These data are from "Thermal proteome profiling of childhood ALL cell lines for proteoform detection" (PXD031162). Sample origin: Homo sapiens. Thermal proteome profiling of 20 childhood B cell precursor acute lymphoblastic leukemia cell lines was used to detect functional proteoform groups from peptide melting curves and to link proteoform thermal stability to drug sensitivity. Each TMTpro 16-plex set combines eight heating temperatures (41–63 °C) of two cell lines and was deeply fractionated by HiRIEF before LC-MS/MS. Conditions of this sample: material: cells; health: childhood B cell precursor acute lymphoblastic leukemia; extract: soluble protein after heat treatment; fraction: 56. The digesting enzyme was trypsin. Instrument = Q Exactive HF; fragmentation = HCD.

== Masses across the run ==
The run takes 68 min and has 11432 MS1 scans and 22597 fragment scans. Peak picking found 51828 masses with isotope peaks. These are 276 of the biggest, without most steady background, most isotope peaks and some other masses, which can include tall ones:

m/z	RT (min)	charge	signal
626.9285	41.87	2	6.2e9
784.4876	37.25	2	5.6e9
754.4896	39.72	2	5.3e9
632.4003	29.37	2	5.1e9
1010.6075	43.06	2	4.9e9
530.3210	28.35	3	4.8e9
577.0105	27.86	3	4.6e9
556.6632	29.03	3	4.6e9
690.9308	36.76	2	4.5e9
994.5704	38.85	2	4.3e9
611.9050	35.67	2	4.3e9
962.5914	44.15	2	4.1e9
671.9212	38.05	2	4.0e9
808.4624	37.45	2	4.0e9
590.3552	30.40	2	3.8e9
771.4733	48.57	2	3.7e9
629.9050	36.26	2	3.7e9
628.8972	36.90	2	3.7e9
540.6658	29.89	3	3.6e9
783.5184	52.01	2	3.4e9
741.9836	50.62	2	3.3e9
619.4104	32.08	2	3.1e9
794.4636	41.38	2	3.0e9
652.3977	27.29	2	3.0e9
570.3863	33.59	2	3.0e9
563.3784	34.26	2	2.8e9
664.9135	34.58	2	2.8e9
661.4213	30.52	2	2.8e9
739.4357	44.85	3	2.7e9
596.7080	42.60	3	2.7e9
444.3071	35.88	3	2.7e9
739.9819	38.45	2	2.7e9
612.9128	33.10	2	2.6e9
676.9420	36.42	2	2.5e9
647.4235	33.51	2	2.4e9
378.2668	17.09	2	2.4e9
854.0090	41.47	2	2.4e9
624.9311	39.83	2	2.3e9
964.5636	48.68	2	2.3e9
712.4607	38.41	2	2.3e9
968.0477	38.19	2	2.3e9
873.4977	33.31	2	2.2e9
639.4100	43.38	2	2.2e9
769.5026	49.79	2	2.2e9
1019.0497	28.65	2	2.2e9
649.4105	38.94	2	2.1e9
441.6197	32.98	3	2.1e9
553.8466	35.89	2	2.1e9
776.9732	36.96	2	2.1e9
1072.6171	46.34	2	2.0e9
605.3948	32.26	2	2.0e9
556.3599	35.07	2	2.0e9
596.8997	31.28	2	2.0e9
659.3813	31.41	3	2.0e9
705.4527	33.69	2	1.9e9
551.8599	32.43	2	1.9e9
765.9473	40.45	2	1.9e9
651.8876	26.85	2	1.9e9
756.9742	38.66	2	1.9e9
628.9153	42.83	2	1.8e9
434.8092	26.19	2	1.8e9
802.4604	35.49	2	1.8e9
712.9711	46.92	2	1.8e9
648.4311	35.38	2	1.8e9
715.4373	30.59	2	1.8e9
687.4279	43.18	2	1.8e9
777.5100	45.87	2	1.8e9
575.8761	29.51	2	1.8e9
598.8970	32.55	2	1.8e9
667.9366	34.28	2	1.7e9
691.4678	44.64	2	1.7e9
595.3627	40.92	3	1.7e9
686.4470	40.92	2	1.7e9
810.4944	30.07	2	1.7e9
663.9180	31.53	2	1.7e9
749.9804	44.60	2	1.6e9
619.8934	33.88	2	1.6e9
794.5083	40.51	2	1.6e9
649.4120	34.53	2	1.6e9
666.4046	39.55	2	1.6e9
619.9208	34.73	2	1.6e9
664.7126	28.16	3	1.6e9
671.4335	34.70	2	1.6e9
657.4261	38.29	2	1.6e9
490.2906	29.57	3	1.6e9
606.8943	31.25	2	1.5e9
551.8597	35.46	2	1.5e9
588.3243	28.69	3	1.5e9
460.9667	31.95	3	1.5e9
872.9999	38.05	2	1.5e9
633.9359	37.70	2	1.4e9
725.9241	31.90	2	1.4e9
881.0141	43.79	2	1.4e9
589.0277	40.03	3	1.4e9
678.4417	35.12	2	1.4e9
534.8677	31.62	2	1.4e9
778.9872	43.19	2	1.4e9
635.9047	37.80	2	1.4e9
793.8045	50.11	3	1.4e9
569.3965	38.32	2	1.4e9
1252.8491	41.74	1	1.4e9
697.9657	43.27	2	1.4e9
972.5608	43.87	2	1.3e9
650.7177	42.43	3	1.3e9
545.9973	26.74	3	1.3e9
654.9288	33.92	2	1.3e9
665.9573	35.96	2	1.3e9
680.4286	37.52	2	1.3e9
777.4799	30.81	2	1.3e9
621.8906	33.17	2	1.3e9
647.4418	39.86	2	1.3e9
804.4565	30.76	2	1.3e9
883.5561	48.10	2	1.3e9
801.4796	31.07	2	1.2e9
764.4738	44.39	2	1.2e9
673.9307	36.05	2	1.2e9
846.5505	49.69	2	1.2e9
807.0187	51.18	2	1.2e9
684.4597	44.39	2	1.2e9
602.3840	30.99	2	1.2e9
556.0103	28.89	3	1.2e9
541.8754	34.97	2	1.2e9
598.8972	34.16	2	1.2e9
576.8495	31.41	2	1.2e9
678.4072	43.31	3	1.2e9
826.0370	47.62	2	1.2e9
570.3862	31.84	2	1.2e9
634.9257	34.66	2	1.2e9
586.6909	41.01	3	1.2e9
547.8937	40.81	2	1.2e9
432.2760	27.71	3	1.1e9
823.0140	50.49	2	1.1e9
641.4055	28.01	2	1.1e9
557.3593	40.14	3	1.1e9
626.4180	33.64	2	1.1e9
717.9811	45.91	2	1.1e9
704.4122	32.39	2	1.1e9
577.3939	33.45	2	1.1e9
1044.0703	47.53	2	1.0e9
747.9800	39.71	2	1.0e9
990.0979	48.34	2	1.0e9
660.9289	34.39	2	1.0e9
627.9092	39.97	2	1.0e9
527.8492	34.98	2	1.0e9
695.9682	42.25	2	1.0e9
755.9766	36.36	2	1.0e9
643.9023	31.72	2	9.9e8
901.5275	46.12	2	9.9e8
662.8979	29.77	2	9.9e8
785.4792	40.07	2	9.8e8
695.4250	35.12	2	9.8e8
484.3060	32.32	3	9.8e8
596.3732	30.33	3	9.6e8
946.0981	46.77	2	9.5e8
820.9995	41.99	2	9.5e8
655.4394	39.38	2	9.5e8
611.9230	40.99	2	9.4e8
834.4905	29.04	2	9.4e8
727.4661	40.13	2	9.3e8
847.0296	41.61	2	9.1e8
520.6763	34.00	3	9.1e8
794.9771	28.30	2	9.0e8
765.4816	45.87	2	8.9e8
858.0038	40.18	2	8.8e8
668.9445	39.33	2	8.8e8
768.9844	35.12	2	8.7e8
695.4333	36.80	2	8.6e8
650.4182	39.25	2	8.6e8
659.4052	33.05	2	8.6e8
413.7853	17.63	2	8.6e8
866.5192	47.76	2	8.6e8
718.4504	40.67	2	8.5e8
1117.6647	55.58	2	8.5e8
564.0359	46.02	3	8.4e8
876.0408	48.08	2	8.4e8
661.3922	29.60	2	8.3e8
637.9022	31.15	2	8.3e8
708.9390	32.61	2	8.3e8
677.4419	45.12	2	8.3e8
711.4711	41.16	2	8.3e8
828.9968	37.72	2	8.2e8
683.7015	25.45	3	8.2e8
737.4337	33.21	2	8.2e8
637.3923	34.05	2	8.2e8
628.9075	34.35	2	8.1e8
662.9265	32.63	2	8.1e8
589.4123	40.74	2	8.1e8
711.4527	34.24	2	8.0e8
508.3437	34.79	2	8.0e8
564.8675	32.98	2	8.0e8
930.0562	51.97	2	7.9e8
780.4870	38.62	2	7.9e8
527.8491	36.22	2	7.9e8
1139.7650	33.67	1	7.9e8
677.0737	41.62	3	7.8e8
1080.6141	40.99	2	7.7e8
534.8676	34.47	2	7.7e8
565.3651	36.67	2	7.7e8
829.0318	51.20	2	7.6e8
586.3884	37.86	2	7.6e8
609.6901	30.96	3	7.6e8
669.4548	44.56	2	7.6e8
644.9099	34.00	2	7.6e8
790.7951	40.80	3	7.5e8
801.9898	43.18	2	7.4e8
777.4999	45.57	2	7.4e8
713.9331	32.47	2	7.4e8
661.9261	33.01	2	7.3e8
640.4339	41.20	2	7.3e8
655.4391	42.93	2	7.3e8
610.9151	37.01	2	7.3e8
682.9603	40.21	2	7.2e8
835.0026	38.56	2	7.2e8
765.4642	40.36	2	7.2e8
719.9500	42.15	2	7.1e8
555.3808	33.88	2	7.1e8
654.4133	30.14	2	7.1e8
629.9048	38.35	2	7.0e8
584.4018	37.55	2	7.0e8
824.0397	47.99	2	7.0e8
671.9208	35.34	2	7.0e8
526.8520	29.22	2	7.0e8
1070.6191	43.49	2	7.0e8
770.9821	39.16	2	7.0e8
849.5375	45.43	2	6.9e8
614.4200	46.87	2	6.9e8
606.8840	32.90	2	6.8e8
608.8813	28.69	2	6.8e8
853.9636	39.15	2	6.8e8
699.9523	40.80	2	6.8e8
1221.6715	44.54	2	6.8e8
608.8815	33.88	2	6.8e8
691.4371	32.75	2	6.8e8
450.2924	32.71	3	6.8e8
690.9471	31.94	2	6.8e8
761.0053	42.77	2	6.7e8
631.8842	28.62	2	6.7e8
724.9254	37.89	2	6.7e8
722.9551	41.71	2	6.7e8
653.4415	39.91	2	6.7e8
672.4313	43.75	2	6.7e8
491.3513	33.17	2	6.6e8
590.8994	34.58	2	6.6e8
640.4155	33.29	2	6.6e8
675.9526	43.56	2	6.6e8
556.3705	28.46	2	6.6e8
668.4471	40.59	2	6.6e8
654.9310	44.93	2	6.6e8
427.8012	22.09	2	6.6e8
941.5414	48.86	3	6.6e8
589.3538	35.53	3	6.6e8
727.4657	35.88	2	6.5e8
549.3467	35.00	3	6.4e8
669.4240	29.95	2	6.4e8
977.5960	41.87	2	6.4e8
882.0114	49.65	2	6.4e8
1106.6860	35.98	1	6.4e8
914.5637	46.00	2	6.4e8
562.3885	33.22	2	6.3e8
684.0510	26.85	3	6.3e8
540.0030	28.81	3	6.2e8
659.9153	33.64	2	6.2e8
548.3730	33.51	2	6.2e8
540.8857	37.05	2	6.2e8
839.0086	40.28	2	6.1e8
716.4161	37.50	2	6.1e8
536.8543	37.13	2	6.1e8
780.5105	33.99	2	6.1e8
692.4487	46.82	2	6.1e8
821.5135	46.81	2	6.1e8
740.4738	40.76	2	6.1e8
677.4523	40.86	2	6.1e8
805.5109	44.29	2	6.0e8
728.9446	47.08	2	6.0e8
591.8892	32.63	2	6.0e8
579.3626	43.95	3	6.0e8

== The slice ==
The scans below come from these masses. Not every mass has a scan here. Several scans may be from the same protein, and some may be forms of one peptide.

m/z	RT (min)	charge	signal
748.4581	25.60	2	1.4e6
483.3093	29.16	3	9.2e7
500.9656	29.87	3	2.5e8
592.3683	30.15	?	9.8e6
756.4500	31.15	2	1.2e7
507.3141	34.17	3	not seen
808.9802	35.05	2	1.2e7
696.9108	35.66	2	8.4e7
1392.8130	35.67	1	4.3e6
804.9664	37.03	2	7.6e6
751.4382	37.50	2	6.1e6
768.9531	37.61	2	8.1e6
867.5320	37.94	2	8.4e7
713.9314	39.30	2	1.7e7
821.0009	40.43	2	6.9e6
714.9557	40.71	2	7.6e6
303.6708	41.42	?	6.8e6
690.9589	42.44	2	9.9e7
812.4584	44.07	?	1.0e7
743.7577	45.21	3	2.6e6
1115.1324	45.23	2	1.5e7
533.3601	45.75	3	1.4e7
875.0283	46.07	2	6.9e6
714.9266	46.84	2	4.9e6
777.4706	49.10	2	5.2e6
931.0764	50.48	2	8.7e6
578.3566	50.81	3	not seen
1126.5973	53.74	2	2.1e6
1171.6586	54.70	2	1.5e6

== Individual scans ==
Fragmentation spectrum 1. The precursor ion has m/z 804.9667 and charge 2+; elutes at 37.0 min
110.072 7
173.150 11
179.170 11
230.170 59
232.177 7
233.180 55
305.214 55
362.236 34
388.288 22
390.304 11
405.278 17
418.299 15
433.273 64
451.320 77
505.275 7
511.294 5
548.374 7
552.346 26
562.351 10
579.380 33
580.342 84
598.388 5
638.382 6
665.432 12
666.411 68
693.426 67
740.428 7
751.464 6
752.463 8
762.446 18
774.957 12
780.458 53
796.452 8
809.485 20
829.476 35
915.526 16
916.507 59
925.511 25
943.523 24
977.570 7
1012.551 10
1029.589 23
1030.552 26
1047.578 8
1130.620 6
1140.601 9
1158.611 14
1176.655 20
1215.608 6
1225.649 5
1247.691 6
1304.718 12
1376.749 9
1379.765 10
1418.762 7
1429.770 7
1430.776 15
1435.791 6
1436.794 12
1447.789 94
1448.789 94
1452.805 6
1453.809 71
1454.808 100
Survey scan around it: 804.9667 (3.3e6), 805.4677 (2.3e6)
Identified fragments:
- 451.320: y1 +K(tmtpro)
- 579.380: y2 +Q
- 666.411: y3 +S
- 829.476: y4 +Y
- 916.507: y5 +S
- 1029.589: y6 +L
- 1176.655: y7 +F
- 1247.691: y8 +A
- 362.236: b1 +(tmtpro)-G
- 433.273: b2 +A
- 580.342: b3 +F
- 693.426: b4 +L
- 780.458: b5 +S
- 943.523: b6 +Y
- 1030.552: b7 +S
- 1158.611: b8 +Q
- 562.351: y2-NH3
- 762.446: b5-H2O
- 925.511: b6-H2O
- 1012.551: b7-H2O
- 1140.601: b8-H2O
- 405.278: a2
- 552.346: a3
- 665.432: a4
- 752.463: a5
- 915.526: a6
- 1130.620: a8
- 796.452: prec-NH3²⁺
- 305.214: cleaved tag
Best match: (tmtpro)-GAFLSYSQK(tmtpro) - 0.99
From: DNA-directed RNA polymerase I subunit RPA1 (POLR1A, O95602)

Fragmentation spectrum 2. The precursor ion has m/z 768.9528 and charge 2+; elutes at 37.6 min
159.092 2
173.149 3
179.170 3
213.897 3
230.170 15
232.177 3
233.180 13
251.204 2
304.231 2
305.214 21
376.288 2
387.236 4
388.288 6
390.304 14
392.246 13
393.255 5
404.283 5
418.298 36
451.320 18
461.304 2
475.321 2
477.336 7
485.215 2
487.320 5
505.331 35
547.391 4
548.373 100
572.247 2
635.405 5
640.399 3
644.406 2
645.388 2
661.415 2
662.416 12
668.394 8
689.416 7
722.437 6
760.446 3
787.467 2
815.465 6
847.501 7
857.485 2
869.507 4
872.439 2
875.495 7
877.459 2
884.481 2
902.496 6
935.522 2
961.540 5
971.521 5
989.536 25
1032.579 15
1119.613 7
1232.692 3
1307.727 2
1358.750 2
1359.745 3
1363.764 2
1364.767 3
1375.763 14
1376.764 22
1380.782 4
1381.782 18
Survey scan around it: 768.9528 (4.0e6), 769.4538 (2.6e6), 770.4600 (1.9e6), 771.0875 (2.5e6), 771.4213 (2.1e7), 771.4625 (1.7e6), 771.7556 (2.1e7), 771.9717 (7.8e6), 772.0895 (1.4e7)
Identified fragments:
- 451.320: y1 +K(tmtpro)
- 548.373: y2 +P
- 635.405: y3 +S
- 722.437: y4 +S
- 869.507: y5 +F
- 1032.579: y6 +Y
- 392.246: b1 +(tmtpro)-S
- 505.331: b2 +I
- 668.394: b3 +Y
- 815.465: b4 +F
- 902.496: b5 +S
- 989.536: b6 +S
- 487.320: b2-H2O
- 884.481: b5-H2O
- 971.521: b6-H2O
- 477.336: a2
- 640.399: a3
- 787.467: a4
- 305.214: cleaved tag
Best match: (tmtpro)-SIYFSSPK(tmtpro) - 0.98
From: DNA-3-methyladenine glycosylase (MPG, P29372)
Further peaks fit a co-eluting peptide: (tmtpro)-LSPSWNPK(tmtpro) [z=2] - y3 662.416, b4 689.416, b5 875.495, y5 935.522, y7 1119.613

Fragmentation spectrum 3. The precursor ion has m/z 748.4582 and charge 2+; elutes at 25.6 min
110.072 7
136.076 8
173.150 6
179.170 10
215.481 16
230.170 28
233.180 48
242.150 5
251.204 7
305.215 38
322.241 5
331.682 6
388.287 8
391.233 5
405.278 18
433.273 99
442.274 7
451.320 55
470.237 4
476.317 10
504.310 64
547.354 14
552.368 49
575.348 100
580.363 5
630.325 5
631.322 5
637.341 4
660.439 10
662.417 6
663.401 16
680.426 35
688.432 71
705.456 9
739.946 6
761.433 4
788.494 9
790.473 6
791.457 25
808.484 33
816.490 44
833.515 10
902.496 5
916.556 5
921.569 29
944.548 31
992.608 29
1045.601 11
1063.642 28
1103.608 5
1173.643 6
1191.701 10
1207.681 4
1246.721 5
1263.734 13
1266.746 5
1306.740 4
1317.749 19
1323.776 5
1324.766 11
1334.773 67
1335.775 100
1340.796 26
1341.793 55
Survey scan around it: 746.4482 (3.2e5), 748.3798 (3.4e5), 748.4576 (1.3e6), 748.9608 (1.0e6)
Identified fragments:
- 451.320: y1 +K(tmtpro)
- 552.368: y2 +T
- 680.426: y3 +Q
- 808.484: y4 +Q
- 921.569: y5 +L
- 992.608: y6 +A
- 1063.642: y7 +A
- 433.273: b1 +(tmtpro)-Q
- 504.310: b2 +A
- 575.348: b3 +A
- 688.432: b4 +L
- 816.490: b5 +Q
- 944.548: b6 +Q
- 1045.601: b7 +T
- 662.417: y3-H2O
- 663.401: y3-NH3
- 790.473: y4-H2O
- 791.457: y4-NH3
- 405.278: a1
- 476.317: a2
- 547.354: a3
- 660.439: a4
- 788.494: a5
- 916.556: a6
- 739.946: prec-NH3²⁺
- 242.150: internal LQ
- 305.215: cleaved tag
Best match: (tmtpro)-QAALQQTK(tmtpro) - 0.99
From: Nuclear factor NF-kappa-B p105 subunit (NFKB1, P19838)

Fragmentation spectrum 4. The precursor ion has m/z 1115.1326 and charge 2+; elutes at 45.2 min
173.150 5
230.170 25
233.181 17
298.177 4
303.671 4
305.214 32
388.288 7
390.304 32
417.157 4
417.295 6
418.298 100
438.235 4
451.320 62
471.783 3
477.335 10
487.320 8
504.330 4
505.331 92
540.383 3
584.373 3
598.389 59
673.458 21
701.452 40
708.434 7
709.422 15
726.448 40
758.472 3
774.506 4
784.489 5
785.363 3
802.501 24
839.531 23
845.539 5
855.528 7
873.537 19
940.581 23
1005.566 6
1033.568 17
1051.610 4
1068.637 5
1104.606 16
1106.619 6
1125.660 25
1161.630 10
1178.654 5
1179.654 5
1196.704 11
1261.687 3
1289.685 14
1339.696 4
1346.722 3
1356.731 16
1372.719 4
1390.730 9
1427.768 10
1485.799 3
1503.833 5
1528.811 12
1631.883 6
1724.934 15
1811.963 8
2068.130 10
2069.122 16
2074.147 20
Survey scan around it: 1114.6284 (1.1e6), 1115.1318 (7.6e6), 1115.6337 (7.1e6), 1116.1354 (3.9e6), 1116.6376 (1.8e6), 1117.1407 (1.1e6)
Identified fragments:
- 451.320: y1 +K(tmtpro)
- 598.389: y2 +F
- 726.448: y3 +Q
- 839.531: y4 +L
- 940.581: y5 +T
- 1068.637: y6 +Q
- 1125.660: y7 +G
- 1196.704: y8 +A
- 1356.731: y9 +C(cam)
- 1427.768: y10 +A
- 1528.811: y11 +T
- 1724.934: y13 +PV
- 1811.963: y14 +S
- 418.298: b1 +(tmtpro)-L
- 505.331: b2 +S
- 701.452: b4 +PV
- 802.501: b5 +T
- 873.537: b6 +A
- 1033.568: b7 +C(cam)
- 1104.606: b8 +A
- 1161.630: b9 +G
- 1289.685: b10 +Q
- 1390.730: b11 +T
- 1631.883: b13 +LQ
- 708.434: y3-H2O
- 709.422: y3-NH3
- 1051.610: y6-NH3
- 1339.696: y9-NH3
- 487.320: b2-H2O
- 584.373: b3-H2O
- 784.489: b5-H2O
- 855.528: b6-H2O
- 1372.719: b11-H2O
- 1485.799: b12-H2O
- 390.304: a1
- 477.335: a2
- 673.458: a4
- 774.506: a5
- 845.539: a6
- 1261.687: a10
- 1106.619: prec-NH3²⁺
- 298.177: internal PVT
- 417.157: internal C(cam)AGQ
- 305.214: cleaved tag
Best match: (tmtpro)-LSPVTAC(cam)AGQTLQFK(tmtpro) - 0.99
From: NHL repeat-containing protein 2 (NHLRC2, Q8NBF2)

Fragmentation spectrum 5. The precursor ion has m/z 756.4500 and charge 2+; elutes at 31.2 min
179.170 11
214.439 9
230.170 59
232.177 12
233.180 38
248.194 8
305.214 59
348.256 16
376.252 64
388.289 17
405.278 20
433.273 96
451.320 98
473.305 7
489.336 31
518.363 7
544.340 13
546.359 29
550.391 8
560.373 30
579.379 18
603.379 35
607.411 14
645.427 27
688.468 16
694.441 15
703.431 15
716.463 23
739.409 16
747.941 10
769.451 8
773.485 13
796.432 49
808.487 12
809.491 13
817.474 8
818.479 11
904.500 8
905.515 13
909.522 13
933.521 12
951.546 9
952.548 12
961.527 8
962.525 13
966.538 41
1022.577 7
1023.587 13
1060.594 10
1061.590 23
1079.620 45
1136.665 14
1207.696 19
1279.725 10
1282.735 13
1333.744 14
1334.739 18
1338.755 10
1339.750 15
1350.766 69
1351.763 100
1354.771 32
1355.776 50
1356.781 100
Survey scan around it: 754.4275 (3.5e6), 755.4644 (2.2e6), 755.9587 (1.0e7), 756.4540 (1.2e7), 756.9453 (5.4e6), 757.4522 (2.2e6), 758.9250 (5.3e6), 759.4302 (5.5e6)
Identified fragments:
- 451.320: y1 +K(tmtpro)
- 579.379: y2 +Q
- 739.409: y3 +C(cam)
- 796.432: y4 +G
- 909.522: y5 +L
- 966.538: y6 +G
- 1079.620: y7 +L
- 433.273: b1 +(tmtpro)-Q
- 546.359: b2 +L
- 603.379: b3 +G
- 716.463: b4 +L
- 773.485: b5 +G
- 933.521: b6 +C(cam)
- 405.278: a1
- 518.363: a2
- 688.468: a4
- 905.515: a6
- 747.941: prec-NH3²⁺
- 305.214: cleaved tag
Best match: (tmtpro)-QLGLGC(cam)QK(tmtpro) - 0.99
From: Aminoacylase-1 (ACY1, Q03154)

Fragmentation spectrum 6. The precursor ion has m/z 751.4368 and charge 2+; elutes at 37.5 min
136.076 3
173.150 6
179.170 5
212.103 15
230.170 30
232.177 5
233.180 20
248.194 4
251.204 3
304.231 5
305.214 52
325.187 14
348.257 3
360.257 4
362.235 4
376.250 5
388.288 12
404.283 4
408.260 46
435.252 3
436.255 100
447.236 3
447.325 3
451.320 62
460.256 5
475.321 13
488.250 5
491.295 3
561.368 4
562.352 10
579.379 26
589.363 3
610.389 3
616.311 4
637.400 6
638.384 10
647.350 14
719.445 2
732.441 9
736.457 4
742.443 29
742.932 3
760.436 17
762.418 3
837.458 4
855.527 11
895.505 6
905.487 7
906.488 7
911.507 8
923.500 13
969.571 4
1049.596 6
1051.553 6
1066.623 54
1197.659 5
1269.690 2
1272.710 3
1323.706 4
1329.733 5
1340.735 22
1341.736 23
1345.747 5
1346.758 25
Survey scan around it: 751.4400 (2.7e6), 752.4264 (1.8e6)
Identified fragments:
- 451.320: y1 +K(tmtpro)
- 579.379: y2 +Q
- 742.443: y3 +Y
- 855.527: y4 +L
- 969.571: y5 +N
- 1066.623: y6 +P
- 436.255: b1 +(tmtpro)-M
- 647.350: b3 +PN
- 760.436: b4 +L
- 923.500: b5 +Y
- 1051.553: b6 +Q
- 561.368: y2-H2O
- 562.352: y2-NH3
- 1049.596: y6-NH3
- 905.487: b5-H2O
- 408.260: a1
- 732.441: a4
- 895.505: a5
- 742.932: prec-NH3²⁺
- 212.103: internal PN
- 325.187: internal PNL
- 488.250: internal PNLY
- 616.311: internal PNLYQ
- 136.076: Y immonium
- 305.214: cleaved tag
- 906.488: b5-H2O M+1
Best match: (tmtpro)-MPNLYQK(tmtpro) - 0.99
From: Stress-induced-phosphoprotein 1 (STIP1, P31948)

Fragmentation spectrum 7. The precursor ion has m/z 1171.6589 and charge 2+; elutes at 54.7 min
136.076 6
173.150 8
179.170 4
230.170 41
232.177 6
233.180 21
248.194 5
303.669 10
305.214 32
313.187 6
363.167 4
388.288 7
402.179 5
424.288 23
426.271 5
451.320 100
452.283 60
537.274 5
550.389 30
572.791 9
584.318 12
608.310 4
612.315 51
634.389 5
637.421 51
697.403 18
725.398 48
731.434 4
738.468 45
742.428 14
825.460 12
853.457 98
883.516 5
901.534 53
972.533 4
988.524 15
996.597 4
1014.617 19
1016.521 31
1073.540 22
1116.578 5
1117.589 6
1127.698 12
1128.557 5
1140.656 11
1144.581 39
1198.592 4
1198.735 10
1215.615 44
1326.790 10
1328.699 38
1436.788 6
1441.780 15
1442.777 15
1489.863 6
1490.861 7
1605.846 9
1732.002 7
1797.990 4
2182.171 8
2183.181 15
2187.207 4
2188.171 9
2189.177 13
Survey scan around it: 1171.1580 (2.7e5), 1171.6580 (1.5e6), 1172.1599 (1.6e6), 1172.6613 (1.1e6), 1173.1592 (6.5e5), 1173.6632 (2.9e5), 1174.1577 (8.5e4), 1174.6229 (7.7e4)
Identified fragments:
- 451.320: y1 +K(tmtpro)
- 550.389: y2 +V
- 637.421: y3 +S
- 738.468: y4 +T
- 901.534: y5 +Y
- 1014.617: y6 +I
- 1127.698: y7 +L
- 1198.735: y8 +A
- 1326.790: y10 +GA
- 1489.863: y11 +Y
- 452.283: b1 +(tmtpro)-F
- 612.315: b2 +C(cam)
- 725.398: b3 +L
- 853.457: b4 +Q
- 1016.521: b5 +Y
- 1073.540: b6 +G
- 1144.581: b7 +A
- 1215.615: b8 +A
- 1328.699: b9 +L
- 1441.780: b10 +I
- 883.516: y5-H2O
- 996.597: y6-H2O
- 1198.592: b8-NH3
- 424.288: a1
- 584.318: a2
- 697.403: a3
- 825.460: a4
- 988.524: a5
- 1116.578: a7
- 313.187: internal GAAL
- 363.167: internal YGAA
- 402.179: internal C(cam)LQ
- 136.076: Y immonium
- 305.214: cleaved tag
- 1117.589: a7 M+1
- 1442.777: b10 M+1
- 1490.861: y11 M+1
Best match: (tmtpro)-FC(cam)LQYGAALIYTSVK(tmtpro) - 0.99
From: Cytoplasmic dynein 1 light intermediate chain 1 (DYNC1LI1, Q9Y6G9) (or a close relative)

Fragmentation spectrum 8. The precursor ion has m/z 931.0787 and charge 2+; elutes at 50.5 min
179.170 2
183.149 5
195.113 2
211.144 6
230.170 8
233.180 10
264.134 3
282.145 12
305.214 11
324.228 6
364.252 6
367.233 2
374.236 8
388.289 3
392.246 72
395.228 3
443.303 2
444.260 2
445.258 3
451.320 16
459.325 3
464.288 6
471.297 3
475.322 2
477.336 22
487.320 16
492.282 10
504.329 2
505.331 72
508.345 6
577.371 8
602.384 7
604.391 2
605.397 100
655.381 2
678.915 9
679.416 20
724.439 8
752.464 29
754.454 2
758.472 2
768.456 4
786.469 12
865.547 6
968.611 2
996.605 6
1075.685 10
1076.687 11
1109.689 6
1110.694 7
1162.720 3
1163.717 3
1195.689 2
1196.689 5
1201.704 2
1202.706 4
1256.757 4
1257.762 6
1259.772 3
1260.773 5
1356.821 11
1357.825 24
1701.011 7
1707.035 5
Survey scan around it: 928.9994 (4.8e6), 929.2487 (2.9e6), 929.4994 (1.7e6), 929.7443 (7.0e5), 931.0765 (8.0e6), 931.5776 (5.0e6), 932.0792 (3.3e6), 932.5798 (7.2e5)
Identified fragments:
- 451.320: y1 +K(tmtpro)
- 508.345: y2 +G
- 605.397: y3 +P
- 752.464: y4 +F
- 865.547: y5 +L
- 1075.685: y7 +PL
- 1162.720: y8 +S
- 1259.772: y9 +P
- 1356.821: y10 +P
- 678.915: y10²⁺
- 392.246: b1 +(tmtpro)-S
- 505.331: b2 +L
- 602.384: b3 +P
- 786.469: b5 +PS
- 996.605: b7 +PL
- 1109.689: b8 +L
- 1256.757: b9 +F
- 487.320: b2-H2O
- 768.456: b5-H2O
- 364.252: a1
- 477.336: a2
- 758.472: a5
- 968.611: a7
- 183.149: internal LP-CO
- 195.113: internal PP
- 211.144: internal LP
- 264.134: internal PPS-H2O
- 282.145: internal PPS
- 324.228: internal PLL
- 395.228: internal LPPS
- 471.297: internal PLLF
- 492.282: internal PPSPL
- 655.381: internal PSPLLF
- 305.214: cleaved tag
- 1076.687: y7 M+1
- 1110.694: b8 M+1
- 1163.717: y8 M+1
- 1260.773: y9 M+1
Best match: (tmtpro)-SLPPSPLLFPGK(tmtpro) - 0.99
From: NHL repeat-containing protein 2 (NHLRC2, Q8NBF2)

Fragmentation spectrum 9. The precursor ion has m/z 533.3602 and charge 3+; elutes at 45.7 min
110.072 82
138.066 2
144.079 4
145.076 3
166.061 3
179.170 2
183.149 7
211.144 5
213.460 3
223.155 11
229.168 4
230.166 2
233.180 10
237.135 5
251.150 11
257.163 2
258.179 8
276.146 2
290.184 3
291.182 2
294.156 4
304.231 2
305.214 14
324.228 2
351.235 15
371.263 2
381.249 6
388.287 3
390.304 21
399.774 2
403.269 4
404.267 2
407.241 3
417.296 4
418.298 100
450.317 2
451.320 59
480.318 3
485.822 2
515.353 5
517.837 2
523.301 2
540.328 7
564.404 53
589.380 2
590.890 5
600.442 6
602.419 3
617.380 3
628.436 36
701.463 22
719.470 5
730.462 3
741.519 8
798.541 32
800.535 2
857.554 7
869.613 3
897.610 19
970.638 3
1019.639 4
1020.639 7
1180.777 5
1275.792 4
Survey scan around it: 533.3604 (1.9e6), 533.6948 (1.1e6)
Identified fragments:
- 451.320: y1 +K(tmtpro)
- 564.404: y2 +L
- 701.463: y3 +H
- 351.235: y3²⁺
- 800.535: y4 +V
- 857.554: y5 +G
- 970.638: y6 +L
- 485.822: y6²⁺
- 1180.777: y8 +PI
- 590.890: y8²⁺
- 418.298: b1 +(tmtpro)-I
- 515.353: b2 +P
- 628.436: b3 +I
- 741.519: b4 +L
- 798.541: b5 +G
- 897.610: b6 +V
- 517.837: b7²⁺ +H
- 390.304: a1
- 600.442: a3
- 869.613: a6
- 183.149: internal PI-CO
- 211.144: internal PI
- 223.155: internal HL-CO
- 237.135: internal VH
- 251.150: internal HL
- 294.156: internal GVH
- 324.228: internal PIL
- 381.249: internal PILG
- 407.241: internal LGVH
- 480.318: internal PILGV
- 617.380: internal PILGVH
- 110.072: H immonium
- 305.214: cleaved tag
Best match: (tmtpro)-IPILGVHLK(tmtpro) - 0.99
From: RAS guanyl-releasing protein 1 (RASGRP1, O95267) (or a close relative)

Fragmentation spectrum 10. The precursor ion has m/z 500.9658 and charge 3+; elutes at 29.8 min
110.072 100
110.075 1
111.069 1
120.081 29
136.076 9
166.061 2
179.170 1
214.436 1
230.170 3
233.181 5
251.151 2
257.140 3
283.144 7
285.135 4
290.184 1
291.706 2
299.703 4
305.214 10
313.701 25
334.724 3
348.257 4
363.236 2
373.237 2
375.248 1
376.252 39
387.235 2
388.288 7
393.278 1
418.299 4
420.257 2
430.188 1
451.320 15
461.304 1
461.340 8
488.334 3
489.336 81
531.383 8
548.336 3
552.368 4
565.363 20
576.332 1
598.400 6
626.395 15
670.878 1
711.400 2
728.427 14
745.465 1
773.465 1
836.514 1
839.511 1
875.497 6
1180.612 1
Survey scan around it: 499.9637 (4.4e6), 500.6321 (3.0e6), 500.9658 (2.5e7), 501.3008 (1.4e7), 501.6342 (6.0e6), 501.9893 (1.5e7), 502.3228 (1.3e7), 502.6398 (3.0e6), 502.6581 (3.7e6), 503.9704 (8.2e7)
Identified fragments:
- 451.320: y1 +K(tmtpro)
- 565.363: y2 +N
- 728.427: y3 +Y
- 875.497: y4 +F
- 376.252: b1 +(tmtpro)-A
- 489.336: b2 +I
- 626.395: b3 +H
- 313.701: b3²⁺
- 773.465: b4 +F
- 387.235: b4²⁺
- 548.336: y2-NH3
- 711.400: y3-NH3
- 348.257: a1
- 461.340: a2
- 598.400: a3
- 745.465: a4
- 251.151: internal IH
- 257.140: internal HF-CO
- 285.135: internal HF
- 110.072: H immonium
- 120.081: F immonium
- 136.076: Y immonium
- 305.214: cleaved tag
Best match: (tmtpro)-AIHFYNK(tmtpro) - 0.99
From: Stress-induced-phosphoprotein 1 (STIP1, P31948)

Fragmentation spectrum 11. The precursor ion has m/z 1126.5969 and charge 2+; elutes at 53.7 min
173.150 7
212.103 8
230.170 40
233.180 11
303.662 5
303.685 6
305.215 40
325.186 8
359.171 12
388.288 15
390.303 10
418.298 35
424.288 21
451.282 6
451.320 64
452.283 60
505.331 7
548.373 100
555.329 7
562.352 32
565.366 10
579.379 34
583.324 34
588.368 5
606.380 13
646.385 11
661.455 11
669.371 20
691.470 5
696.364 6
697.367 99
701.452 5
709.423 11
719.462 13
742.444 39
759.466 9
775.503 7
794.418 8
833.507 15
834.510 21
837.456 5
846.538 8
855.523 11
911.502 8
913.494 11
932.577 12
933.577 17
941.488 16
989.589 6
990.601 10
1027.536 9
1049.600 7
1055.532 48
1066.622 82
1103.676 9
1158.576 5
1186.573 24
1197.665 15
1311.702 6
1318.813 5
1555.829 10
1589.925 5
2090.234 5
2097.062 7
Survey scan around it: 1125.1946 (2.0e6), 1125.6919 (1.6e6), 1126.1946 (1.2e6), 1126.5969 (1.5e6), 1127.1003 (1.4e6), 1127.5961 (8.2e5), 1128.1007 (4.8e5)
Relative to scan 6, the neutral mass is about 750.32 Da heavier. The peaks in common include that scan's y1, y2, y3, y4 and y6. Shifted by that mass: that scan's b1 to 1186.573 (b7 here).
Identified fragments:
- 451.320: y1 +K(tmtpro)
- 579.379: y2 +Q
- 742.444: y3 +Y
- 855.523: y4 +L
- 1066.622: y6 +PN
- 1197.665: y7 +M
- 1311.702: y8 +N
- 1555.829: y10 +PF
- 452.283: b1 +(tmtpro)-F
- 583.324: b2 +M
- 697.367: b3 +N
- 794.418: b4 +P
- 941.488: b5 +F
- 1055.532: b6 +N
- 1186.573: b7 +M
- 562.352: y2-NH3
- 1049.600: y6-NH3
- 424.288: a1
- 555.329: a2
- 669.371: a3
- 913.494: a5
- 1027.536: a6
- 1158.576: a7
- 212.103: internal NP
- 325.186: internal PNL
- 359.171: internal NPF
- 305.215: cleaved tag
Best match: (tmtpro)-FMNPFNMPNLYQK(tmtpro) - 0.99
From: Stress-induced-phosphoprotein 1 (STIP1, P31948)

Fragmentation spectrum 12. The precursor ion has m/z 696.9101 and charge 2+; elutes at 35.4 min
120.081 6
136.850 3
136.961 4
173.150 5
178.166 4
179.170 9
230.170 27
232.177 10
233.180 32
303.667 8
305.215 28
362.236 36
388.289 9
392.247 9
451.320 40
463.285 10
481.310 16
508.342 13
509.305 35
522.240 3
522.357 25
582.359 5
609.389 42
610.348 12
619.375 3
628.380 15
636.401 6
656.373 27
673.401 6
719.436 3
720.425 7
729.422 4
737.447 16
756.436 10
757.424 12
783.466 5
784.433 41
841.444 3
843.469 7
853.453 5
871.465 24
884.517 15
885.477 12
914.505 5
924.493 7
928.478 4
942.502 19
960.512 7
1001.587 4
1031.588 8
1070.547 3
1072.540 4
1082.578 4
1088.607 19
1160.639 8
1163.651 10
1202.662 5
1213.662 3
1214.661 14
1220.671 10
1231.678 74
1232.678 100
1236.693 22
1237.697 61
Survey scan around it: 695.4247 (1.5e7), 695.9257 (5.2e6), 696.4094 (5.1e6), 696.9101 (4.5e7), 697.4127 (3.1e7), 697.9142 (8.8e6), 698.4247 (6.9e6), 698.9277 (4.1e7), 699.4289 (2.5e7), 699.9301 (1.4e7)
Identified fragments:
- 451.320: y1 +K(tmtpro)
- 522.357: y2 +A
- 609.389: y3 +S
- 737.447: y4 +Q
- 884.517: y5 +F
- 1031.588: y6 +F
- 362.236: b1 +(tmtpro)-G
- 509.305: b2 +F
- 656.373: b3 +F
- 784.433: b4 +Q
- 871.465: b5 +S
- 942.502: b6 +A
- 719.436: y4-H2O
- 720.425: y4-NH3
- 853.453: b5-H2O
- 924.493: b6-H2O
- 481.310: a2
- 628.380: a3
- 756.436: a4
- 843.469: a5
- 914.505: a6
- 120.081: F immonium
- 305.215: cleaved tag
Best match: (tmtpro)-GFFQSAK(tmtpro) - 0.99
From: Mediator of RNA polymerase II transcription subunit 20 (MED20, Q9H944)

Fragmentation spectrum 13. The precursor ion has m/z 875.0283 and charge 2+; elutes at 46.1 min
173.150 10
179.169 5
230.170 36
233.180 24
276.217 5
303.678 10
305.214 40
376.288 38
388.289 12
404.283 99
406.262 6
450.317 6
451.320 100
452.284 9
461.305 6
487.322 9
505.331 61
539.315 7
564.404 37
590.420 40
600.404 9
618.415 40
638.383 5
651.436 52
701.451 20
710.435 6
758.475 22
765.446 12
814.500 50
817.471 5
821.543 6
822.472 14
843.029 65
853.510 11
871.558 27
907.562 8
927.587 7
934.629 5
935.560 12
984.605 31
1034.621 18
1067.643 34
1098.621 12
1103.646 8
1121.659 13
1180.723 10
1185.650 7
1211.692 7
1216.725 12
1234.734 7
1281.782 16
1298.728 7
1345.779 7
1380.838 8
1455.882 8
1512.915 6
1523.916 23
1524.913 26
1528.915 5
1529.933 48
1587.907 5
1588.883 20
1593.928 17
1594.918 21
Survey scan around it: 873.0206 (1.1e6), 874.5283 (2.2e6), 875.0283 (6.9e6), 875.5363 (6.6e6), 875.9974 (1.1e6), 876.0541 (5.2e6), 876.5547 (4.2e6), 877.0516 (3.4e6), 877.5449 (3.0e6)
Identified fragments:
- 451.320: y1 +K(tmtpro)
- 564.404: y2 +I
- 651.436: y3 +S
- 814.500: y4 +Y
- 927.587: y5 +I
- 984.605: y6 +G
- 1345.779: y9 +TIM(ox)
- 404.283: b1 +(tmtpro)-V
- 505.331: b2 +T
- 618.415: b3 +I
- 765.446: b4 +M(ox)
- 822.472: b5 +G
- 935.560: b6 +I
- 1098.621: b7 +Y
- 1185.650: b8 +S
- 1298.728: b9 +I
- 1067.643: y7-CH4SO
- 1180.723: y8-CH4SO
- 1281.782: y9-CH4SO
- 487.322: b2-H2O
- 600.404: b3-H2O
- 701.451: b4-CH4SO
- 758.475: b5-CH4SO
- 871.558: b6-CH4SO
- 1034.621: b7-CH4SO
- 1121.659: b8-CH4SO
- 1234.734: b9-CH4SO
- 376.288: a1
- 590.420: a3
- 907.562: a6
- 843.029: prec-CH4SO²⁺
- 305.214: cleaved tag
Best match: (tmtpro)-VTIM(ox)GIYSIK(tmtpro) - 0.99
From: DNA replication licensing factor MCM5 (MCM5, P33992)

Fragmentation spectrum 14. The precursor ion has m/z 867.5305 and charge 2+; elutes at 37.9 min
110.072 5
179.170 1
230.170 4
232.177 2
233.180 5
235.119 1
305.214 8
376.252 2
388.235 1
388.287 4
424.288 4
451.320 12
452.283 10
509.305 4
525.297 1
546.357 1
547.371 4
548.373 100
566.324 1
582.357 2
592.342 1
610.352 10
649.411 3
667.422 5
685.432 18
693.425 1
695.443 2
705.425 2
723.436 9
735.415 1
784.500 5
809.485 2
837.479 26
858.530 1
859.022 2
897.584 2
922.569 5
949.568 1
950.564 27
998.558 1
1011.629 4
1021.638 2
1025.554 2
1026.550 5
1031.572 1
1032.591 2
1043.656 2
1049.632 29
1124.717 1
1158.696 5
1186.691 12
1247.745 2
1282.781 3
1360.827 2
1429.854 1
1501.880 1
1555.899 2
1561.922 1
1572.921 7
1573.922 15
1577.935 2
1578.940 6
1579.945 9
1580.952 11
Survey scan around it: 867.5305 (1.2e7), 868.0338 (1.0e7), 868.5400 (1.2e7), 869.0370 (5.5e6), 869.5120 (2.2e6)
Identified fragments:
- 451.320: y1 +K(tmtpro)
- 548.373: y2 +P
- 685.432: y3 +H
- 784.500: y4 +V
- 897.584: y5 +I
- 1011.629: y6 +N
- 1124.717: y7 +I
- 1282.781: y9 +GT
- 452.283: b1 +(tmtpro)-F
- 509.305: b2 +G
- 610.352: b3 +T
- 723.436: b4 +I
- 837.479: b5 +N
- 950.564: b6 +I
- 1049.632: b7 +V
- 1186.691: b8 +H
- 667.422: y3-H2O
- 592.342: b3-H2O
- 705.425: b4-H2O
- 424.288: a1
- 582.357: a3
- 695.443: a4
- 809.485: a5
- 922.569: a6
- 1021.638: a7
- 1158.696: a8
- 858.530: prec-H2O²⁺
- 859.022: prec-NH3²⁺
- 235.119: internal HP
- 110.072: H immonium
- 305.214: cleaved tag
Best match: (tmtpro)-FGTINIVHPK(tmtpro) - 0.99
From: Phosphoserine aminotransferase (PSAT1, Q9Y617)

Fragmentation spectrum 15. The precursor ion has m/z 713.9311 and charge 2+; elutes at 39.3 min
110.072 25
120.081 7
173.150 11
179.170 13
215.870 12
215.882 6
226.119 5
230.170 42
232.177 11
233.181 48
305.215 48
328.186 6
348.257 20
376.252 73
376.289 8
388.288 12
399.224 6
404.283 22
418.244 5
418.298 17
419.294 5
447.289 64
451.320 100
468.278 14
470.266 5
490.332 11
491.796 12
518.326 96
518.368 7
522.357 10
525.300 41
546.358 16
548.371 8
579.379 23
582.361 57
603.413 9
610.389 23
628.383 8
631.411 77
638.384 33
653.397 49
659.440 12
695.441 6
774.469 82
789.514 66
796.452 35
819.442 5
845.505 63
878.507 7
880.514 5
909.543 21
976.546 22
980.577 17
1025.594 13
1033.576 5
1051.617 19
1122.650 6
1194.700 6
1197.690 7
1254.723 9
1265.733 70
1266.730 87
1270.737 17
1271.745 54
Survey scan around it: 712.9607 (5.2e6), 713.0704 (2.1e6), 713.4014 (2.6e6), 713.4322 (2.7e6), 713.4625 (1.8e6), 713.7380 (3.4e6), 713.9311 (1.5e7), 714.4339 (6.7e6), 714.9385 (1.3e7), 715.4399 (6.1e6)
Identified fragments:
- 451.320: y1 +K(tmtpro)
- 582.361: y2 +M
- 653.397: y3 +A
- 796.452: y4 +E(me)
- 909.543: y5 +L
- 980.577: y6 +A
- 1051.617: y7 +A
- 376.252: b1 +(tmtpro)-A
- 447.289: b2 +A
- 518.326: b3 +A
- 631.411: b4 +L
- 774.469: b5 +E(me)
- 845.505: b6 +A
- 976.546: b7 +M
- 348.257: a1
- 419.294: a2
- 490.332: a3
- 603.413: a4
- 328.186: internal ALE(me)
- 399.224: internal AALE(me)
- 305.215: cleaved tag
Best match: (tmtpro)-AAALE(me)AMK(tmtpro) - 0.90
From: Stress-induced-phosphoprotein 1 (STIP1, P31948)

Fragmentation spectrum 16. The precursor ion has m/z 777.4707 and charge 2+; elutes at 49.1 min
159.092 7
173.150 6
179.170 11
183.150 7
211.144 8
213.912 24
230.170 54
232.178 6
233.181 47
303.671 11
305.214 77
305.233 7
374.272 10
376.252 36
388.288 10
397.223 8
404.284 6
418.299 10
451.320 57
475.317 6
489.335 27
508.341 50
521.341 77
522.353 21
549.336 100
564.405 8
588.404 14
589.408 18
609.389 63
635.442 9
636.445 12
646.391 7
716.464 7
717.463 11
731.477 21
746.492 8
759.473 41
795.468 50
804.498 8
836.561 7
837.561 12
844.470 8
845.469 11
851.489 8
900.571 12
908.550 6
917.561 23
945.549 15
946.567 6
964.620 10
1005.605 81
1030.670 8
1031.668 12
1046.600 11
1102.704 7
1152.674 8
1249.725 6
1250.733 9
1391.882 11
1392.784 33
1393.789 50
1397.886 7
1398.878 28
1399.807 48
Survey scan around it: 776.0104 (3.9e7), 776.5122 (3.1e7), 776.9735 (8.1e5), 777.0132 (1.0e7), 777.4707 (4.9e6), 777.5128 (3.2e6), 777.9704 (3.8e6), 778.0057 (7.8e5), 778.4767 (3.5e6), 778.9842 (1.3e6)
Identified fragments:
- 451.320: y1 +K(tmtpro)
- 508.341: y2 +G
- 609.389: y3 +T
- 795.468: y4 +W
- 908.550: y5 +L
- 1005.605: y6 +P
- 1152.674: y7 +F
- 549.336: b2 +(tmtpro)-PF
- 646.391: b3 +P
- 759.473: b4 +L
- 945.549: b5 +W
- 1046.600: b6 +T
- 374.272: a1
- 521.341: a2
- 731.477: a4
- 917.561: a5
- 183.150: internal PL-CO
- 211.144: internal PL
- 397.223: internal PLW
- 159.092: W immonium
- 305.214: cleaved tag
Best match: (tmtpro)-PFPLWTGK(tmtpro) - 0.99
From: DNA-directed RNA polymerase I subunit RPA1 (POLR1A, O95602)

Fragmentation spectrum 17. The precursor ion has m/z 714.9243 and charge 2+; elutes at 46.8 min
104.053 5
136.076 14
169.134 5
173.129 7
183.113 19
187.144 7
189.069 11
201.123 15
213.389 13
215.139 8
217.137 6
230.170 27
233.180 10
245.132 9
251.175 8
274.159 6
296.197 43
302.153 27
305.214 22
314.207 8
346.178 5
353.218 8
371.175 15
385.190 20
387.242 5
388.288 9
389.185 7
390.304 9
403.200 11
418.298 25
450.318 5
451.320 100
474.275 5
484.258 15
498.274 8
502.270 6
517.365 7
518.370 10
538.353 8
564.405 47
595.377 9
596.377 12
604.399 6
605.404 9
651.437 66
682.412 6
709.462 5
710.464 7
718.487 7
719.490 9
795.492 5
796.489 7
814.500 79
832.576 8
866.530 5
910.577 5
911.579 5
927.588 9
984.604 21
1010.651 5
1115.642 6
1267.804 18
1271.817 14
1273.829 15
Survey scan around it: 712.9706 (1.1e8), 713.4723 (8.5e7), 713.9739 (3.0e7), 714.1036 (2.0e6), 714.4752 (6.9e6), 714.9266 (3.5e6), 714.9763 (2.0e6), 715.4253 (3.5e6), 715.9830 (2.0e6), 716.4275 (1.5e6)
Relative to scan 13, this peptide measures about 320.21 Da lighter. Shared peaks include scan 13's y1, y2, y3, y4, y5 and y6. Shifted by that mass: that scan's b5 to 502.270.
Identified fragments:
- 451.320: y1 +K(tmtpro)
- 564.405: y2 +I
- 651.437: y3 +S
- 814.500: y4 +Y
- 927.588: y5 +I
- 984.604: y6 +G
- 1115.642: y7 +M
- 201.123: b2 +VT
- 314.207: b3 +I
- 502.270: b5 +MG
- 796.489: y4-H2O
- 183.113: b2-H2O
- 296.197: b3-H2O
- 484.258: b5-H2O
- 173.129: a2
- 474.275: a5
- 187.144: internal TI-CO
- 189.069: internal MG
- 215.139: internal TI
- 217.137: internal IM-CO
- 245.132: internal IM
- 302.153: internal IMG
- 346.178: internal TIM
- 403.200: internal TIMG
- 104.053: M immonium
- 136.076: Y immonium
- 305.214: cleaved tag
Best match: VTIMGIYSIK(tmtpro) - 0.99
From: DNA replication licensing factor MCM5 (MCM5, P33992)

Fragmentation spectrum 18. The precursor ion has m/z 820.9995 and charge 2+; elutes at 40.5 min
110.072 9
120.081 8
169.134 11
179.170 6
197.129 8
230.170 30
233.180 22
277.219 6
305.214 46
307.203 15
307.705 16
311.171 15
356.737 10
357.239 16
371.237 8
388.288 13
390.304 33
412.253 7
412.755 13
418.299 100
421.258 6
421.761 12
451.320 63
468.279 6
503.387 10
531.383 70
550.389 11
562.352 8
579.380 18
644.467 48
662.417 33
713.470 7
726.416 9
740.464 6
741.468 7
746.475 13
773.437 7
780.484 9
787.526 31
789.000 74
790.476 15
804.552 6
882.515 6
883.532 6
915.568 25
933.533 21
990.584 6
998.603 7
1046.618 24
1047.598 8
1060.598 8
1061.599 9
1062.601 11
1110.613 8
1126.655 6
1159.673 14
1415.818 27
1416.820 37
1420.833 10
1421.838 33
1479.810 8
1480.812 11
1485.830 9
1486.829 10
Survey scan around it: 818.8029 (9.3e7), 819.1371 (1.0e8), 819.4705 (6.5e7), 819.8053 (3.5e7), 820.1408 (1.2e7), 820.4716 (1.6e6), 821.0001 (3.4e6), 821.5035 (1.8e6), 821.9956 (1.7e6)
Identified fragments:
- 451.320: y1 +K(tmtpro)
- 579.380: y2 +Q
- 726.416: y3 +M(ox)
- 1110.613: y6 +LE(me)Q
- 418.299: b1 +(tmtpro)-L
- 531.383: b2 +I
- 644.467: b3 +L
- 787.526: b4 +E(me)
- 562.352: y2-NH3
- 662.417: y3-CH4SO
- 790.476: y4-CH4SO
- 933.533: y5-CH4SO
- 1046.618: y6-CH4SO
- 390.304: a1
- 503.387: a2
- 789.000: prec-CH4SO²⁺
- 305.214: cleaved tag
Best match: (tmtpro)-LILE(me)QM(ox)QK(tmtpro) - 0.90
From: Stress-induced-phosphoprotein 1 (STIP1, P31948)

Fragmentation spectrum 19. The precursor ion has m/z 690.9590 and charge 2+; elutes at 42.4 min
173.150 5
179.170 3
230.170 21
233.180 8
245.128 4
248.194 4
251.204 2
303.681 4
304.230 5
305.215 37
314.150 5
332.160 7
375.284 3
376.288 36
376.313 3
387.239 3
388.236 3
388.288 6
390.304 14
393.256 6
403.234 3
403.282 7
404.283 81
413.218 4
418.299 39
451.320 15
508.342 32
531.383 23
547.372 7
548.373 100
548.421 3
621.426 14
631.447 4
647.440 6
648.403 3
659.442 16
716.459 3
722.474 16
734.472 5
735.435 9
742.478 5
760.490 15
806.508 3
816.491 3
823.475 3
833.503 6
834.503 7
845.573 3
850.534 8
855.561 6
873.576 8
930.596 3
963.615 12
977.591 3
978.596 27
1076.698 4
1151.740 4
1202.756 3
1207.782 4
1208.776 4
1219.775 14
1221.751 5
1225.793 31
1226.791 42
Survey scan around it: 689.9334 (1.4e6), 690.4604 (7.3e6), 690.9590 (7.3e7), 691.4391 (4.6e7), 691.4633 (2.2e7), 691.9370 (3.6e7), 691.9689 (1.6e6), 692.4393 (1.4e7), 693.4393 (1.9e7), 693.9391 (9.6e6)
Identified fragments:
- 451.320: y1 +K(tmtpro)
- 508.342: y2 +G
- 621.426: y3 +I
- 722.474: y4 +T
- 850.534: y5 +Q
- 963.615: y6 +L
- 418.299: b1 +(tmtpro)-L
- 531.383: b2 +L
- 659.442: b3 +Q
- 760.490: b4 +T
- 873.576: b5 +I
- 930.596: b6 +G
- 833.503: y5-NH3
- 742.478: b4-H2O
- 855.561: b5-H2O
- 390.304: a1
- 631.447: a3
- 305.215: cleaved tag
Best match: (tmtpro)-LLQTIGK(tmtpro) - 0.99
From: Tyrosine-protein kinase CSK (CSK, P41240)
Further peaks fit a co-eluting peptide: (tmtpro)-VPFSVPK(tmtpro) [z=2] - y2 548.373, y3 647.440, b3 648.403, y4 734.472, b4 735.435, b5 834.503, y6 978.596

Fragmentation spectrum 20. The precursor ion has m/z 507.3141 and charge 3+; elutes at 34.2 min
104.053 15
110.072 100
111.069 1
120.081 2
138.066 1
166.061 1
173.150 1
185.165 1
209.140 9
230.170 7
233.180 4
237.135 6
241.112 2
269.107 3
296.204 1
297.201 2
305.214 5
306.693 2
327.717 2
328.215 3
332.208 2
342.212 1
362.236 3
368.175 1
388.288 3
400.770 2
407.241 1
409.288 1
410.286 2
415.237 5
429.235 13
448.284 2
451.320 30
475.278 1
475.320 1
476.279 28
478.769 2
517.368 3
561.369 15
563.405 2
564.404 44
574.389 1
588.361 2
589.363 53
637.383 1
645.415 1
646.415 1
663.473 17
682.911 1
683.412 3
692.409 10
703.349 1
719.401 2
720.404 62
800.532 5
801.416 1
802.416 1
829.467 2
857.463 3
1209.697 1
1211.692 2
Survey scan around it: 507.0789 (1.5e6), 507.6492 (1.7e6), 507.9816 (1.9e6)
Identified fragments:
- 451.320: y1 +K(tmtpro)
- 564.404: y2 +L
- 663.473: y3 +V
- 800.532: y4 +H
- 400.770: y4²⁺
- 362.236: b1 +(tmtpro)-G
- 476.279: b2 +N
- 589.363: b3 +L
- 720.404: b4 +M
- 857.463: b5 +H
- 429.235: b5²⁺
- 478.769: b6²⁺ +V
- 448.284: a2
- 561.369: a3
- 692.409: a4
- 829.467: a5
- 209.140: internal HV-CO
- 237.135: internal HV
- 241.112: internal MH-CO
- 269.107: internal MH
- 368.175: internal MHV
- 104.053: M immonium
- 110.072: H immonium
- 305.214: cleaved tag
Best match: (tmtpro)-GNLMHVLK(tmtpro) - 0.99
From: Receptor-interacting serine/threonine-protein kinase 1 (RIPK1, Q13546)

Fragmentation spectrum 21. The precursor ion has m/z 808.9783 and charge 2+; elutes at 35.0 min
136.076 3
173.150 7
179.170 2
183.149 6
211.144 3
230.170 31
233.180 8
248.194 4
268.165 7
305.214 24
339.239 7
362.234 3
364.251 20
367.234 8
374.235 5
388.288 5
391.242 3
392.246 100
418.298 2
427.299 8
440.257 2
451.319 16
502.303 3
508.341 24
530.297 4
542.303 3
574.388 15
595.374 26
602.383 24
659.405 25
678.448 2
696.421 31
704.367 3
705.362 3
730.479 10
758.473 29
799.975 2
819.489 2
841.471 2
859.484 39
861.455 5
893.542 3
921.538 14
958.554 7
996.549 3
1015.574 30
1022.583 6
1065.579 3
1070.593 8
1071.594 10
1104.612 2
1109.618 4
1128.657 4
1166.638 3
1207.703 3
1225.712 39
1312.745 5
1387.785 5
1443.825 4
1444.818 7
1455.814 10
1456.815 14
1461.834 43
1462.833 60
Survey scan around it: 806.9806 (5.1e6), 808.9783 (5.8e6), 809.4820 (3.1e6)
Identified fragments:
- 451.319: y1 +K(tmtpro)
- 508.341: y2 +G
- 595.374: y3 +S
- 696.421: y4 +T
- 859.484: y5 +Y
- 958.554: y6 +V
- 1015.574: y7 +G
- 1128.657: y8 +I
- 1225.712: y9 +P
- 392.246: b1 +(tmtpro)-S
- 602.383: b3 +PI
- 659.405: b4 +G
- 758.473: b5 +V
- 921.538: b6 +Y
- 1022.583: b7 +T
- 1109.618: b8 +S
- 1166.638: b9 +G
- 841.471: y5-H2O
- 1207.703: y9-H2O
- 364.251: a1
- 574.388: a3
- 730.479: a5
- 893.542: a6
- 799.975: prec-H2O²⁺
- 183.149: internal PI-CO
- 211.144: internal PI
- 268.165: internal PIG
- 367.234: internal PIGV
- 530.297: internal PIGVY
- 136.076: Y immonium
- 305.214: cleaved tag
Best match: (tmtpro)-SPIGVYTSGK(tmtpro) - 0.99
From: DNA replication licensing factor MCM5 (MCM5, P33992)

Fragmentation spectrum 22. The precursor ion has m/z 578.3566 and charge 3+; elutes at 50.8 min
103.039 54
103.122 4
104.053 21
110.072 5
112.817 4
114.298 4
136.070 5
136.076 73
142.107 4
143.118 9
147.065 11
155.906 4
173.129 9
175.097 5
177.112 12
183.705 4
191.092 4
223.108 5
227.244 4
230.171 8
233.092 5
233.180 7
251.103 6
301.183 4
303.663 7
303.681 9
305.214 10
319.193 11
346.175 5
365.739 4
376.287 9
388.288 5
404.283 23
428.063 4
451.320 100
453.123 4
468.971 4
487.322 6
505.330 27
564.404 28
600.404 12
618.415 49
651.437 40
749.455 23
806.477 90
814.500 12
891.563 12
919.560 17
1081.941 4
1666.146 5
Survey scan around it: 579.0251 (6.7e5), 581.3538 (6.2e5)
Compared with scan 17, this peptide measures about 304.21 Da heavier. Recurring here: scan 17's y1, y2, y3 and y4. Moved by the same mass: that scan's b2 to 505.330, b3 to 618.415, b5 to 806.477.
Identified fragments:
- 451.320: y1 +K(tmtpro)
- 564.404: y2 +I
- 651.437: y3 +S
- 814.500: y4 +Y
- 404.283: b1 +(tmtpro)-V
- 505.330: b2 +T
- 618.415: b3 +I
- 749.455: b4 +M
- 806.477: b5 +G
- 919.560: b6 +I
- 487.322: b2-H2O
- 600.404: b3-H2O
- 376.287: a1
- 891.563: a6
- 223.108: internal YS-CO
- 233.092: internal YS-H2O
- 251.103: internal YS
- 104.053: M immonium
- 136.076: Y immonium
- 305.214: cleaved tag
Best match: (tmtpro)-VTIMGIYSIK(tmtpro) - 0.99
From: DNA replication licensing factor MCM5 (MCM5, P33992)

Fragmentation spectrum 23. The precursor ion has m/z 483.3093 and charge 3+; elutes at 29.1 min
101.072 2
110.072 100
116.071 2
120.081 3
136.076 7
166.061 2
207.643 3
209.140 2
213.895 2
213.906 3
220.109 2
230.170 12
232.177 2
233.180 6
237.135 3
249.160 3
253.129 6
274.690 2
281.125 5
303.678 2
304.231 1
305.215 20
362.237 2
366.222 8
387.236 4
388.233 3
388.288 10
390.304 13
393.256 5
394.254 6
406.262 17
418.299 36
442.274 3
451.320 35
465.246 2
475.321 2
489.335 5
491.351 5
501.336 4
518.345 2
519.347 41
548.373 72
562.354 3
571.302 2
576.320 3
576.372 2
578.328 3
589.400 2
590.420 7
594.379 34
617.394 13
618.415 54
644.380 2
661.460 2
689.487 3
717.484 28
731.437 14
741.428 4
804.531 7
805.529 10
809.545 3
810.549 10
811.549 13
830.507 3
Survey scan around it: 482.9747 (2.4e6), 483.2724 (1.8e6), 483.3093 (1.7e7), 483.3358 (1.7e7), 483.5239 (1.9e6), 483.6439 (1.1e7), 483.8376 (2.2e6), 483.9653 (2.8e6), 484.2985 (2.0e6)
Identified fragments:
- 451.320: y1 +K(tmtpro)
- 594.379: y2 +E(me)
- 731.437: y3 +H
- 366.222: y3²⁺
- 830.507: y4 +V
- 406.262: b1 +(tmtpro)-T
- 519.347: b2 +L
- 618.415: b3 +V
- 717.484: b4 +V
- 576.372: y2-H2O
- 501.336: b2-H2O
- 491.351: a2
- 590.420: a3
- 689.487: a4
- 209.140: internal VH-CO
- 237.135: internal VH
- 253.129: internal HE(me)-CO
- 281.125: internal HE(me)
- 110.072: H immonium
- 305.215: cleaved tag
Best match: (tmtpro)-TLVVHE(me)K(tmtpro) - 0.90
From: Superoxide dismutase [Cu-Zn] (SOD1, P00441)

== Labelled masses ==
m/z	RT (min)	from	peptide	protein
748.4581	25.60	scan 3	(tmtpro)-QAALQQTK(tmtpro)	NFKB1
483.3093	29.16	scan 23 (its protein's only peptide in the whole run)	(tmtpro)-TLVVHE(me)K(tmtpro)	SOD1 (rests on one peptide)
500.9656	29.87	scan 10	(tmtpro)-AIHFYNK(tmtpro)	STIP1
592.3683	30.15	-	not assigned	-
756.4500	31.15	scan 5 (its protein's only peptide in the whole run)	(tmtpro)-QLGLGC(cam)QK(tmtpro)	ACY1 (rests on one peptide)
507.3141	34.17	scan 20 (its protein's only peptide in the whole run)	(tmtpro)-GNLMHVLK(tmtpro)	RIPK1 (rests on one peptide)
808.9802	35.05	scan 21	(tmtpro)-SPIGVYTSGK(tmtpro)	MCM5
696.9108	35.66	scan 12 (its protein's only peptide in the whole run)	(tmtpro)-GFFQSAK(tmtpro)	MED20 (rests on one peptide)
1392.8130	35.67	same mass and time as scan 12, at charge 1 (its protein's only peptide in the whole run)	(tmtpro)-GFFQSAK(tmtpro)	MED20 (rests on one peptide)
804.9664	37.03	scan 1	(tmtpro)-GAFLSYSQK(tmtpro)	POLR1A
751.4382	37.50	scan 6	(tmtpro)-MPNLYQK(tmtpro)	STIP1
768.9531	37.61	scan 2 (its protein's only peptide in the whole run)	(tmtpro)-SIYFSSPK(tmtpro)	MPG (rests on one peptide)
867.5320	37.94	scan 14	(tmtpro)-FGTINIVHPK(tmtpro)	PSAT1
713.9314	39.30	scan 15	(tmtpro)-AAALE(me)AMK(tmtpro)	STIP1
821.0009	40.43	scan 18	(tmtpro)-LILE(me)QM(ox)QK(tmtpro)	STIP1
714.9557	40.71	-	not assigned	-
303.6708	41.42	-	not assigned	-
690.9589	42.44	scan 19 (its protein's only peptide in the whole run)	(tmtpro)-LLQTIGK(tmtpro)	CSK (rests on one peptide)
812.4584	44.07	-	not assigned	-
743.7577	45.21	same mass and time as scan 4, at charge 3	(tmtpro)-LSPVTAC(cam)AGQTLQFK(tmtpro)	NHLRC2
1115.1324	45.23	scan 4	(tmtpro)-LSPVTAC(cam)AGQTLQFK(tmtpro)	NHLRC2
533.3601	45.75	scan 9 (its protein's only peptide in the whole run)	(tmtpro)-IPILGVHLK(tmtpro)	RASGRP1 (or a close relative) (rests on one peptide)
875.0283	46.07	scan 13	(tmtpro)-VTIM(ox)GIYSIK(tmtpro)	MCM5
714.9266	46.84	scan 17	VTIMGIYSIK(tmtpro)	MCM5
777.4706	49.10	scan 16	(tmtpro)-PFPLWTGK(tmtpro)	POLR1A
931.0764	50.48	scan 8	(tmtpro)-SLPPSPLLFPGK(tmtpro)	NHLRC2
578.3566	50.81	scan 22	(tmtpro)-VTIMGIYSIK(tmtpro)	MCM5
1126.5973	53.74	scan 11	(tmtpro)-FMNPFNMPNLYQK(tmtpro)	STIP1
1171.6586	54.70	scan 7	(tmtpro)-FC(cam)LQYGAALIYTSVK(tmtpro)	DYNC1LI1 (or a close relative)

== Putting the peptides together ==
- Scans 1 and 16: 2 peptides of DNA-directed RNA polymerase I subunit RPA1 (POLR1A, O95602). These scans cover residues 678-685 and 1087-1095 of its 1720 residues.
- Scans 4 and 8: 2 peptides of NHL repeat-containing protein 2 (NHLRC2, Q8NBF2). These scans cover residues 217-228 and 603-617 of its 726 residues.
- Scans 6, 10, 11, 15 and 18: 5 peptides of Stress-induced-phosphoprotein 1 (STIP1, P31948). These scans cover residues 124-136, 319-325, 435-442 and 506-513 of its 543 residues.
- Scans 13, 17, 21 and 22: 2 peptides of DNA replication licensing factor MCM5 (MCM5, P33992). These scans cover residues 263-272 and 398-407 of its 734 residues.